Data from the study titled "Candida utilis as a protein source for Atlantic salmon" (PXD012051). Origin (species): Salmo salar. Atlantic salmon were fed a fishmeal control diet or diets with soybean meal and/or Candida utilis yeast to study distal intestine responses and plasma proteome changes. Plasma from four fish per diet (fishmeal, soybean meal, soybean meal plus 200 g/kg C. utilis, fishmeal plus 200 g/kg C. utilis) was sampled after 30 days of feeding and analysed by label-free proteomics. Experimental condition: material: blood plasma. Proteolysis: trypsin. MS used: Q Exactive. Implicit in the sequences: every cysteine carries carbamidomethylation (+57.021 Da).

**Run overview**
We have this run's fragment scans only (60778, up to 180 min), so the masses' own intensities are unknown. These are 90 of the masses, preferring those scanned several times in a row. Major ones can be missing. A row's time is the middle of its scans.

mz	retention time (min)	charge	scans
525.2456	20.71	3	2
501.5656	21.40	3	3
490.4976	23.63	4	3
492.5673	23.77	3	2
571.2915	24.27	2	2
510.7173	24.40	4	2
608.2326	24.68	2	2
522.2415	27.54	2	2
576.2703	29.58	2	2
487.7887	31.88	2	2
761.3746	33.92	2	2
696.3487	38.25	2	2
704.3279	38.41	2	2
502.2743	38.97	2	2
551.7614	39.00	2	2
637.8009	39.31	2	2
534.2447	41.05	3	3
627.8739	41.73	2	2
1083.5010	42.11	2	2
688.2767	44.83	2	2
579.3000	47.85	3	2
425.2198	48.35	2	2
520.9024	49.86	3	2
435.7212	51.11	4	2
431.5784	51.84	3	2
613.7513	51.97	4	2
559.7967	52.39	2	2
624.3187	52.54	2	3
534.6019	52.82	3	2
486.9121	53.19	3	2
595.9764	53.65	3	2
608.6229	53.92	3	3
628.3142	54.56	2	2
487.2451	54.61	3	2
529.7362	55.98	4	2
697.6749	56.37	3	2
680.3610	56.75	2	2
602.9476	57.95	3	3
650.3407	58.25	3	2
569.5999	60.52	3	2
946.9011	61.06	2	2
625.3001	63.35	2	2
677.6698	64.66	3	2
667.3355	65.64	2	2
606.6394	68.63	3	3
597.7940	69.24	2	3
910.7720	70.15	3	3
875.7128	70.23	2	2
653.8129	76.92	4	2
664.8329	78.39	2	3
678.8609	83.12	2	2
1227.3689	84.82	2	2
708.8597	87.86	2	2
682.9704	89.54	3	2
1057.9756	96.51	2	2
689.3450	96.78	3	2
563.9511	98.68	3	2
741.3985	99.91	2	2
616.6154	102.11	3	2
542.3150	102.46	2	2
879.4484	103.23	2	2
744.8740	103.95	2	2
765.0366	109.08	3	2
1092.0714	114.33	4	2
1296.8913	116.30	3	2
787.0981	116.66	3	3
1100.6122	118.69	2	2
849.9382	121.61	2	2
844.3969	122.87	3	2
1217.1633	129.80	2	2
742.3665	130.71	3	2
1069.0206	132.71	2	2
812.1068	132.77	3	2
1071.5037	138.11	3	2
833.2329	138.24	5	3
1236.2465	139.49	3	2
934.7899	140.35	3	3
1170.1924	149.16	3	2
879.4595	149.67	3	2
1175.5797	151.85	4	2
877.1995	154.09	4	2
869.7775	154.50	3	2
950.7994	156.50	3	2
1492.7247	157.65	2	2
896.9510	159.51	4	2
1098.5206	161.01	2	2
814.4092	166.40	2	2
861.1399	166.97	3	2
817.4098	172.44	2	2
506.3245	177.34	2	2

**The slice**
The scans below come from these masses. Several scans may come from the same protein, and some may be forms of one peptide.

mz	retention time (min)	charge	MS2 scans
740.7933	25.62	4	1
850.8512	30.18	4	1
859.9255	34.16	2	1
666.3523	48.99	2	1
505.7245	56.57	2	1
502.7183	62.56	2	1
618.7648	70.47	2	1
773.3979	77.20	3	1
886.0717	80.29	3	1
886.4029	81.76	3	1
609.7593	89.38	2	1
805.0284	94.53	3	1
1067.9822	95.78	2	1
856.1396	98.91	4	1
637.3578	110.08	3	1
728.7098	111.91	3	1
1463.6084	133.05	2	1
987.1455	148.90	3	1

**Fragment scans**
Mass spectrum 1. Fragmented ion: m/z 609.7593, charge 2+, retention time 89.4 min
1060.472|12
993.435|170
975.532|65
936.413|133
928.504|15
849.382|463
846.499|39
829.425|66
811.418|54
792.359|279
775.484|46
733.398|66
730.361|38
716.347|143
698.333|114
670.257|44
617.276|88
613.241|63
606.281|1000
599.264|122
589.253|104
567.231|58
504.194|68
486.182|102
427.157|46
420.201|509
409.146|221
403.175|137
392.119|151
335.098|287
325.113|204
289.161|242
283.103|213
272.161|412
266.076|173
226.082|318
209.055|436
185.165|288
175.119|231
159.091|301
Annotated peaks: y4 = 606.281, y3 = 420.201, y6 = 849.382, b2-NH3 = 209.055, b2 = 226.082, Imm-W = 159.091, y5 = 792.359, y2 = 289.161, y1 = 175.119, b5-H2O = 409.146, b3 = 283.103, b3-NH3 = 266.076, y8 = 993.435, y3-NH3 = 403.175, y7 = 936.413, y4-NH3 = 589.253, b6 = 613.241, b5 = 427.157
Peptide: QD[-18.0106]GSGWWMNR - probable, 90%
From: Fibrinogen gamma chain (fgg, A0A1S3RF10)

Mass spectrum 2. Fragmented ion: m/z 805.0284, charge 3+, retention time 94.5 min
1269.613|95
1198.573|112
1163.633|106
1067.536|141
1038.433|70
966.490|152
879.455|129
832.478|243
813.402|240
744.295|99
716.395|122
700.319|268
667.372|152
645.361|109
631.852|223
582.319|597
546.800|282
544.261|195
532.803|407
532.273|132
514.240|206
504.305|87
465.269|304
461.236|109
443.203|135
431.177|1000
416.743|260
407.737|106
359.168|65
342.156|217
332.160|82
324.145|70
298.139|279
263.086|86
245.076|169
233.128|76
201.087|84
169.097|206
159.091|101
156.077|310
Annotated peaks: y1 = 156.077, y5 = 700.319, y6 = 813.402, y2 = 342.156, y4 = 514.240, y3 = 443.203, Imm-W = 159.091, b14 2+ = 744.295, y2-H2O = 324.145, b10 = 1038.433, int WAT = 359.168
Peptide: YTEKDAGESGYDNGIIWATWH - probable, 90%
From: Fibrinogen gamma chain (fgg, A0A1S3RF10)

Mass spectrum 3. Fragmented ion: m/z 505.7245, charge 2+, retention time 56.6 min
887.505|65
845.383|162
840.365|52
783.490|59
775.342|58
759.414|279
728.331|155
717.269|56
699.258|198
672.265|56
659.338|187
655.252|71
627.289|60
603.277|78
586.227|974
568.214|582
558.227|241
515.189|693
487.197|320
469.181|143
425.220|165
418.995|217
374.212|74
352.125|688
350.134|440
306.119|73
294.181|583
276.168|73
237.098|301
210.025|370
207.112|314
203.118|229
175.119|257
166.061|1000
Annotated peaks: b1 = 166.061, b5 = 586.227, b4 = 515.189, b3 = 352.125, y2 = 294.181, b5-H2O = 568.214, b6-H2O 2+ = 350.134, a4 = 487.197, b2 = 237.098, a5 = 558.227, b6-H2O = 699.258, y3 = 425.220, y7 = 845.383, y2-H2O = 276.168, b6 = 717.269
Peptide: [+27.9949]-HADYAMFK - probable, 90%
From: Fibrinogen gamma chain (fgg, A0A1S3RF10)

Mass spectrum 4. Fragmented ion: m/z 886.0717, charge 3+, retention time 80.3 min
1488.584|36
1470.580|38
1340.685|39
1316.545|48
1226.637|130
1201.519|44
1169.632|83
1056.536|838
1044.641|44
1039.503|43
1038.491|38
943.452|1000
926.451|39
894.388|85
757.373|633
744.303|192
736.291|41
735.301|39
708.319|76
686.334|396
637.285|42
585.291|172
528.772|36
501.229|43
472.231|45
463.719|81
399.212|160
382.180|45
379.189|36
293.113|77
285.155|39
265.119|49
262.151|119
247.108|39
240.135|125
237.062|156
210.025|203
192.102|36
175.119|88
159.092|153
Compared with scan 2, the neutral mass is about 243.13 Da heavier. The peaks in common include that scan's b14 2+. Shifted by that mass: scan 2's y1 to 399.212 (y3 here), y2 to 585.291 (y4 here), y3 to 686.334 (y5 here), y4 to 757.373 (y6 here), y5 to 943.452 (y7 here).
Annotated peaks: y7 = 943.452, y8 = 1056.536, y6 = 757.373, y5 = 686.334, b14 2+ = 744.303, y4 = 585.291, y3 = 399.212, Imm-W = 159.092, y10 = 1226.637, y2 = 262.151, y1 = 175.119, b8 = 894.388, y9 = 1169.632, y7-NH3 2+ = 463.719, b6 = 708.319, b2 = 265.119, b12 = 1316.545, y7 2+ = 472.231, y3-NH3 = 382.180, b11 = 1201.519, y8-NH3 = 1039.503, b5 = 637.285, b2-H2O = 247.108, y11 = 1340.685, b14-H2O 2+ = 735.301, int NGI = 285.155, b14-NH3 = 1470.580, y8 2+ = 528.772, y6 2+ = 379.189
Peptide: YTEKDAGESGYDNGIIWATWHSR - secure, 99%
From: Fibrinogen gamma chain (fgg, A0A1S3RF10)

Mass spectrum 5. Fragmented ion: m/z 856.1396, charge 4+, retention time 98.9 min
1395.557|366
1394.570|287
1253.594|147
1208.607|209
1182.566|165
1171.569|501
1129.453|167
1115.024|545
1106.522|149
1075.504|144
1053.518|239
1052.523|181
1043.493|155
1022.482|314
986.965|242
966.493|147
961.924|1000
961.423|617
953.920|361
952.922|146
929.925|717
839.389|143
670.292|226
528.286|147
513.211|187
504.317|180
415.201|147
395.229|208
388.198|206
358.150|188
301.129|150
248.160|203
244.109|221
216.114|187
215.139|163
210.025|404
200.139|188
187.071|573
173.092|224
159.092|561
Annotated peaks: b2 = 187.071, Imm-W = 159.092, y17 2+ = 1115.024, y18 2+ = 1171.569, y17-NH3 2+ = 1106.522
Peptide: DAGESGYDNGIIWATWHSRWYSMKETTMK as its M+1 isotope - outside chance, 30%; or DAGESGYDN[+0.9840]GIIWATWHSRWYSMKETTMK - outside chance, 30%; or other - uncertain, 40%
A deamidated peptide is hard to tell from a heavier isotope of the unmodified one.
From: Fibrinogen gamma chain (fgg, A0A1S3RF10), if the peptide is right

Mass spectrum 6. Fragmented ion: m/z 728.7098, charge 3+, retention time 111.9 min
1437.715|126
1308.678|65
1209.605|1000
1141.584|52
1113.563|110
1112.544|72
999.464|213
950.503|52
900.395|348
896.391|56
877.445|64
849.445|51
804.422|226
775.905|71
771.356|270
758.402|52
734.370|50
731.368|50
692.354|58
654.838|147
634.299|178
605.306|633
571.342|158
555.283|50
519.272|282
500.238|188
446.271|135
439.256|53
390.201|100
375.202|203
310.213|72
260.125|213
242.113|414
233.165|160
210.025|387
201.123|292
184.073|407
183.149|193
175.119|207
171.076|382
Annotated peaks: y10 = 1209.605, y10 2+ = 605.306, b3-H2O = 242.113, b2-H2O = 171.076, y7 = 900.395, y4 = 519.272, y6 = 771.356, b3 = 260.125, y8 = 999.464, y1 = 175.119, int LNF = 375.202, y8 2+ = 500.238, y5 = 634.299, y11 2+ = 654.838, y12 = 1437.715, int FIE = 390.201, y9 = 1112.544, int VPL = 310.213, b14 2+ = 775.905, y11 = 1308.678, int IEVP = 439.256, y14 2+ = 849.445
Peptide: TSALNFIEVPLVEHDLCAR - secure, 99%
From: Vitamin K-dependent protein C (proc, A0A1S3LUK3)

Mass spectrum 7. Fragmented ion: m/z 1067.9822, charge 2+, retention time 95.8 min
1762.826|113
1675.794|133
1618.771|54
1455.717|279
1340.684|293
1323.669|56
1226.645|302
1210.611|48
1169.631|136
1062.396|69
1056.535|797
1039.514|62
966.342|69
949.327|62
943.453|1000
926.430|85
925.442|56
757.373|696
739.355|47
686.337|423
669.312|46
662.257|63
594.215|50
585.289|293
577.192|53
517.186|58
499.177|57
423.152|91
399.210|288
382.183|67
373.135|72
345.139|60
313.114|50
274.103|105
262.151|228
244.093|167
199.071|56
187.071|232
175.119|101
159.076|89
Compared with scan 4, this peptide measures about 521.24 Da lighter. The peaks in common include scan 4's y4, y5, y6, y7, y8, y9, y10 and y11. Moved by the same mass: scan 4's b6 to 187.071 (b2 here), b8 to 373.135 (b4 here).
Annotated peaks: y7 = 943.453, y8 = 1056.535, y6 = 757.373, y5 = 686.337, y10 = 1226.645, y4 = 585.289, y11 = 1340.684, y3 = 399.210, y12 = 1455.717, b2 = 187.071, y2 = 262.151, b3 = 244.093, y9 = 1169.631, y14 = 1675.794, y15 = 1762.826, int GES = 274.103, y1 = 175.119, int SGYD = 423.152, a2 = 159.076, y7-NH3 = 926.430, b4 = 373.135, b10 = 966.342, b11-NH3 = 1062.396, y3-NH3 = 382.183, y8-NH3 = 1039.514, a4 = 345.139, b6 = 517.186, b6-H2O = 499.177, y11-NH3 = 1323.669, y7-H2O = 925.442, y13 = 1618.771, y5-NH3 = 669.312
Peptide: DAGESGYDNGIIWATWHSR - secure, 99%
From: Fibrinogen gamma chain (fgg, A0A1S3RF10)

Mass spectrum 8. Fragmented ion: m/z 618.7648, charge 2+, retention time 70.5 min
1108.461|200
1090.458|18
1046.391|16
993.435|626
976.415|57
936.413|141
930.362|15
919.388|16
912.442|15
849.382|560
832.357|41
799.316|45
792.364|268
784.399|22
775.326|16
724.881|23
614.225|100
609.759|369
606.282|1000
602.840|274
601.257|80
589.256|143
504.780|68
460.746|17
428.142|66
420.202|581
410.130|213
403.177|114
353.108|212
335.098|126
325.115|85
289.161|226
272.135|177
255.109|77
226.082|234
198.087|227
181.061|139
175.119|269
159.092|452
Against scan 1, the neutral mass is about 18.01 Da heavier. Recurring here: scan 1's y1, y2, y3, y4, y5, y6, y7 and y8.
Annotated peaks: y4 = 606.282, y8 = 993.435, y3 = 420.202, y6 = 849.382, Imm-W = 159.092, precursor-H2O 2+ = 609.759, y1 = 175.119, y5 = 792.364, b2-H2O = 226.082, y2 = 289.161, y9 = 1108.461, y2-NH3 = 272.135, y4-NH3 = 589.256, y7 = 936.413, y3-NH3 = 403.177, b6-NH3 = 614.225, b5-NH3 = 428.142, y8-NH3 = 976.415, b7-H2O = 799.316, y6-NH3 = 832.357, y9-H2O = 1090.458, y7-NH3 = 919.388, b8-H2O = 930.362
Peptide: QDGSGWWMNR - secure, 99%
From: Fibrinogen gamma chain (fgg, A0A1S3RF10)

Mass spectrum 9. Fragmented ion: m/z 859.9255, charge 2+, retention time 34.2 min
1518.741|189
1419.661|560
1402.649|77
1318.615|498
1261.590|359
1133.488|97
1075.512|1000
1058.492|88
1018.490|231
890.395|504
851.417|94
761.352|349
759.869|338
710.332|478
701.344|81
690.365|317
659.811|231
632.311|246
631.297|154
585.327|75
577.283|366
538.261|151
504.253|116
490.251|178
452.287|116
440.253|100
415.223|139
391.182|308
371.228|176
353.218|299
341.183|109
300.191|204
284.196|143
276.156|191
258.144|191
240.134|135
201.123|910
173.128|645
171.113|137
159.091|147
Annotated peaks: y9 = 1075.512, b2 = 201.123, a2 = 173.128, y12 = 1419.661, y7 = 890.395, y11 = 1318.615, y12 2+ = 710.332, y10 = 1261.590, y6 = 761.352, y13 2+ = 759.869, y5 = 632.311, y8 = 1018.490, y11 2+ = 659.811, b3 = 300.191, int KE = 258.144, y13 = 1518.741, y10 2+ = 631.297, y9 2+ = 538.261, Imm-W = 159.091, int KE-H2O = 240.134, y4 = 504.253, b5-H2O = 440.253, precursor-NH3 2+ = 851.417, y9-NH3 = 1058.492
Peptide: TVVTGWGKEEQNSQR - secure, 99%
From: Vitamin K-dependent protein C (proc, A0A1S3LUK3)

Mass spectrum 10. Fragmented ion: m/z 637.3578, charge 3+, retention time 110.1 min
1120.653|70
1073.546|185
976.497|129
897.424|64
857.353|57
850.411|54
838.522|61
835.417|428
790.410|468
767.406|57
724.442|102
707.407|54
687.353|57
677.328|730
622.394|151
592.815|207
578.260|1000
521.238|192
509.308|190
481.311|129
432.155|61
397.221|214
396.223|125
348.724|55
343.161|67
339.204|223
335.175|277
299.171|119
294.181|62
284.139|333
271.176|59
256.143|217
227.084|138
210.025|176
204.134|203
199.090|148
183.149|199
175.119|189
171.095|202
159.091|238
Annotated peaks: y6 = 578.260, y7 = 677.328, y8 = 790.410, int PW = 284.139, y3 = 335.175, Imm-W = 159.091, int PIQ = 339.204, int PW-CO = 256.143, int LPW = 397.221, y2 = 204.134, y5 = 521.238, int PIQGL = 509.308, y10 = 1073.546, int PIQGLL = 622.394, y9 = 976.497, int PIQG = 396.223, int IQG = 299.171, b7 = 724.442, b10 = 1120.653, int VGGE = 343.161, b7-NH3 = 707.407
Peptide: SKPIQGLLPWLVGGEMGK - secure, 99%
From: Vitamin K-dependent protein C (proc, A0A1S3LUK3)

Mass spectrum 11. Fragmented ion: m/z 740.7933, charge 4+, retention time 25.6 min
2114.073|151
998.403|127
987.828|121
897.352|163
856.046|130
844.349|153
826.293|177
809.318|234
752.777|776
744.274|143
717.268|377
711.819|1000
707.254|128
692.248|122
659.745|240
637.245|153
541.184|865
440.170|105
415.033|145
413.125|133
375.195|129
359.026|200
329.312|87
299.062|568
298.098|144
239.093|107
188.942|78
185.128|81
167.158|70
Annotated peaks: b4 = 541.184, y13 2+ = 752.777, y12 2+ = 717.268, y11 2+ = 659.745, y14 2+ = 809.318, b8 = 897.352, b2 = 298.098, y13-NH3 2+ = 744.274, b3 = 413.125, y3 = 375.195, b6-H2O = 707.254, b9 = 998.403, y11 3+ = 440.170, int AI = 185.128
Peptide: HCDQPSTATNCAIAN[+0.9840]GGCDHECQNNK - probable, 85%; or other - outside chance, 15%
From: Vitamin K-dependent protein C (proc, A0A1S3LUK3)

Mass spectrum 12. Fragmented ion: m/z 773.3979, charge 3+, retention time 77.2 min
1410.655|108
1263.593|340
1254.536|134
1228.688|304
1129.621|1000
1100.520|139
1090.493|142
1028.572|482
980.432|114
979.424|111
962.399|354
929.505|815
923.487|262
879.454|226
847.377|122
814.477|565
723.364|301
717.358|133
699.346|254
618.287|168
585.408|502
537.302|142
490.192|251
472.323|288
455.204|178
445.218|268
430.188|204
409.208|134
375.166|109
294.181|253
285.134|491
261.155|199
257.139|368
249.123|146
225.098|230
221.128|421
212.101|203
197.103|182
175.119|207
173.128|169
Annotated peaks: y10 = 1129.621, y8 = 929.505, y7 = 814.477, y5 = 585.408, y9 = 1028.572, a2 = 221.128, b8 = 962.399, y11 = 1228.688, y4 = 472.323, y16 2+ = 923.487, int PNYD = 490.192, int SH = 225.098, y1 = 175.119, int PN = 212.101, int SH-CO = 197.103, b4-H2O = 455.204, int PNYDK = 618.287, b2 = 249.123, b9 = 1090.493, int PNYDKV = 717.358, b7 = 847.377, int PNY = 375.166
Peptide: TFSHPNYDKVTVDNDIALLR - secure, 99%
From: Vitamin K-dependent protein C (proc, A0A1S3LUK3)

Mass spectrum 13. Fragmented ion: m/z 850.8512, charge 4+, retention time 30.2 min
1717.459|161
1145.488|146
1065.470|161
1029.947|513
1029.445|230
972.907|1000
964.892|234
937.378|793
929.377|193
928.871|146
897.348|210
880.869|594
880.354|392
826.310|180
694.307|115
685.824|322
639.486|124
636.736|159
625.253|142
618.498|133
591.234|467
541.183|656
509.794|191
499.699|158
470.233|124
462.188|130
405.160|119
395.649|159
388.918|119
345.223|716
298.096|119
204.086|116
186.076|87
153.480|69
Relative to scan 11, the neutral mass is about 440.23 Da heavier. Shared peaks include that scan's b2, b4 and b8. Shifted by that mass, divided by the ion's charge: scan 11's y12 2+ to 937.378 (y16 2+ here), y13 2+ to 972.907 (y17 2+ here), y14 2+ to 1029.445 (y18 2+ here).
Annotated peaks: y17 2+ = 972.907, y16 2+ = 937.378, y3 = 345.223, b4 = 541.183, y18 2+ isotope = 1029.947, y15 2+ = 880.354, y11 2+ = 685.824, y18 2+ = 1029.445, b8 = 897.348, y16-NH3 2+ isotope = 929.377, b7 = 826.310, b11 2+ = 636.736, b9 2+ = 499.699, y16-NH3 2+ = 928.871, y16 3+ = 625.253, b2 = 298.096
Peptide: HCDQPSTATNCAIANGGCDHECQNNKDGLR - probable, 90%
From: Vitamin K-dependent protein C (proc, A0A1S3LUK3)

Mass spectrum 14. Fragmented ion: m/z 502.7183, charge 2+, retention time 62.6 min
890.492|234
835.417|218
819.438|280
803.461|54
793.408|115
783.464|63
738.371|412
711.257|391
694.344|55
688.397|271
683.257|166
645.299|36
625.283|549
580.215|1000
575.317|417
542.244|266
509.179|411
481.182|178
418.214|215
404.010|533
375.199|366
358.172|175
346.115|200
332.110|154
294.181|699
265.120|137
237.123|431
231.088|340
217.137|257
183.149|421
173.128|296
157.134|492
Against scan 3, the neutral mass is about 6.01 Da lighter. Shared peaks include that scan's y2. Shifted by that mass: that scan's b3 to 346.115, b4 to 509.179, b5 to 580.215, b6 to 711.257.
Annotated peaks: b5 = 580.215, y2 = 294.181, b4 = 509.179, b6 = 711.257, b3 = 346.115, a4 = 481.182
Peptide: HADYAMFK and a sodium ion in place of a proton (+21.982 Da), position not fixed by the fragments - probable, 90%
From: Fibrinogen gamma chain (fgg, A0A1S3RF10)

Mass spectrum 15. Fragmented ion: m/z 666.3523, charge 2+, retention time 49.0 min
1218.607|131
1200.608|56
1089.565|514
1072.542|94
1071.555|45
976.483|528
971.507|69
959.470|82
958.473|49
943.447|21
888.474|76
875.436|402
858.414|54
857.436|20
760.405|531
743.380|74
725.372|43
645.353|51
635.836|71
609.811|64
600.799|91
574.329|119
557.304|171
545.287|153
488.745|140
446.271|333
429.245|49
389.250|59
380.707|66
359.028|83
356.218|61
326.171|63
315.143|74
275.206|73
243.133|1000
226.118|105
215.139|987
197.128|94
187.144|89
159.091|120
Annotated peaks: b2 = 243.133, a2 = 215.139, y6 = 760.405, y8 = 976.483, y9 = 1089.565, y7 = 875.436, y4 = 446.271, y5-NH3 = 557.304, y9 2+ = 545.287, y8 2+ = 488.745, y10 = 1218.607, Imm-W = 159.091, y5 = 574.329, y9-NH3 = 1072.542, y10-H2O 2+ = 600.799, int WQ = 315.143, y6-NH3 = 743.380, y2 = 275.206, y6 2+ = 380.707, y10 2+ = 609.811, b3 = 356.218, y3 = 389.250, y10-H2O = 1200.608, y7-NH3 = 858.414, y8-H2O = 958.473, y4-NH3 = 429.245, y9-H2O = 1071.555, b8 = 943.447
Peptide: IELTDWQGNKK - secure, 99%
From: Fibrinogen gamma chain (fgg, A0A1S3RF10)

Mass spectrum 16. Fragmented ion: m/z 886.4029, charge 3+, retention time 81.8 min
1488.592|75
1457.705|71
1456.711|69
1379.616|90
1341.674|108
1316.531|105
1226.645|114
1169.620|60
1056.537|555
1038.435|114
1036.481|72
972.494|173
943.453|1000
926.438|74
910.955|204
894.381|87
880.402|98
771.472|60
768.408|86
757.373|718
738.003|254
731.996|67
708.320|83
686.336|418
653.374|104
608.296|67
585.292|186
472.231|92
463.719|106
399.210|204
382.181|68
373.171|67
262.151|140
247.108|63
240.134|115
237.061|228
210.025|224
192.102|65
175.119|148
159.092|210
Compared with scan 4, the neutral mass is about 0.99 Da heavier. Recurring here: that scan's y4, y5, y6, y7, y7 2+, y8, y9 and y10. Moved by the same mass: scan 4's y11 to 1341.674.
Annotated peaks: y7 = 943.453, y6 = 757.373, y8 = 1056.537, y5 = 686.336, Imm-W = 159.092, y3 = 399.210, y4 = 585.292, y1 = 175.119, y2 = 262.151, y10 = 1226.645, b10 = 1038.435, y11 = 1341.674, y7-NH3 2+ = 463.719, b12 = 1316.531, precursor-H2O 3+ = 880.402, y7 2+ = 472.231, b8 = 894.381, b6 = 708.320, y3-NH3 = 382.181, int EKD = 373.171, b2-H2O = 247.108, y9 = 1169.620
Peptide: YTEKDAGESGYDN[+0.9840]GIIWATWHSR - secure, 98%
From: Fibrinogen gamma chain (fgg, A0A1S3RF10)

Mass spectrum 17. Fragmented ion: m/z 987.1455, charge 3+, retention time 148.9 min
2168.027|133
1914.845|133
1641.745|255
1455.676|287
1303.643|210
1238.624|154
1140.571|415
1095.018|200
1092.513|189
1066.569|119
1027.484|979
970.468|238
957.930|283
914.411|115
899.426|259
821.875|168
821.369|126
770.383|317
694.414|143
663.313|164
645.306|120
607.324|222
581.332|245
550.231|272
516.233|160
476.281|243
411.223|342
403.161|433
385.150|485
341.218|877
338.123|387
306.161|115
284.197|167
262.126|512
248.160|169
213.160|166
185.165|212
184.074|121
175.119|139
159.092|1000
Annotated peaks: Imm-W = 159.092, b3-H2O = 385.150, b3 = 403.161, y3 = 411.223, y13 = 1455.676, y17 2+ = 957.930, b4 = 550.231, y15 = 1641.745, y5 = 581.332, int LV-CO = 185.165, y20 2+ = 1092.513, y2 = 248.160, y15 2+ isotope = 821.875, int LIG = 284.197, int LV = 213.160, b5 = 663.313, y11 = 1238.624, y6 = 694.414, y17 = 1914.845, y15 2+ = 821.369, b5-H2O = 645.306, y9 = 1066.569, y16 2+ = 914.411
Peptide: DTWFLIGLVSWGEGCGDEDKLGIYTK - secure, 99%
From: Vitamin K-dependent protein C (proc, A0A1S3LUK3)

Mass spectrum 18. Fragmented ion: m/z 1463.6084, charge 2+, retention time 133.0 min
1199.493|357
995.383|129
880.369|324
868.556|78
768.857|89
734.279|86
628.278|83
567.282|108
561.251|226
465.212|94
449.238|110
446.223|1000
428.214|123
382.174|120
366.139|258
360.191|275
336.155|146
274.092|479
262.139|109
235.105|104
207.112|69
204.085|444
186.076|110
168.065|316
Annotated peaks: y4 = 446.223, y11 = 1199.493, y8 = 880.369, b3-H2O = 360.191, y5 = 561.251, int TYA = 336.155, y9 = 995.383, y4-H2O = 428.214, int YAF = 382.174, b4 = 449.238, y2 = 262.139, int YA = 235.105, int YA-CO = 207.112
Peptide: LTYAFYYGGDAGDAFDGFDFGDDPSDK - probable, 90%
From: Fibrinogen gamma chain (fgg, A0A1S3RF10)

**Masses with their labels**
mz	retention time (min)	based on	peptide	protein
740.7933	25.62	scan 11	HCDQPSTATNCAIAN[+0.9840]GGCDHECQNNK	proc
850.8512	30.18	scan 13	HCDQPSTATNCAIANGGCDHECQNNKDGLR	proc
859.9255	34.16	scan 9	TVVTGWGKEEQNSQR	proc
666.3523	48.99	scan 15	IELTDWQGNKK	fgg
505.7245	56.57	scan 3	[+27.9949]-HADYAMFK	fgg
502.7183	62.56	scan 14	HADYAMFK, carrying a sodium ion in place of a proton (+21.982 Da) at an undetermined site	fgg
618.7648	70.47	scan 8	QDGSGWWMNR	fgg
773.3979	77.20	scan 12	TFSHPNYDKVTVDNDIALLR	proc
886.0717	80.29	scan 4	YTEKDAGESGYDNGIIWATWHSR	fgg
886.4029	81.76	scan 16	YTEKDAGESGYDN[+0.9840]GIIWATWHSR	fgg
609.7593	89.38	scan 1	QD[-18.0106]GSGWWMNR	fgg
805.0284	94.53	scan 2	YTEKDAGESGYDNGIIWATWH	fgg
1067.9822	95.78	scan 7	DAGESGYDNGIIWATWHSR	fgg
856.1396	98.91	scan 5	DAGESGYDNGIIWATWHSRWYSMKETTMK as its M+1 isotope (only a guess)	fgg, if the peptide is right
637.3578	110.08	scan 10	SKPIQGLLPWLVGGEMGK	proc
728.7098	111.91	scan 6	TSALNFIEVPLVEHDLCAR	proc
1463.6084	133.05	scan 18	LTYAFYYGGDAGDAFDGFDFGDDPSDK	fgg
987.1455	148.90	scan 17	DTWFLIGLVSWGEGCGDEDKLGIYTK	proc

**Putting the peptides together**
- Scans 1, 2, 3, 4, 7, 8, 14, 15, 16 and 18: 7 peptides of Fibrinogen gamma chain (fgg, A0A1S3RF10). These scans cover residues 267-285, 295-321, 348-357 and 373-395 of its 429 residues. Scan 5 may belong here too.
- Scans 6, 9, 10, 11, 12, 13 and 17: 7 peptides of Vitamin K-dependent protein C (proc, A0A1S3LUK3). These scans cover residues 118-147, 184-201, 267-286, 319-333, 335-353 and 390-415 of its 429 residues.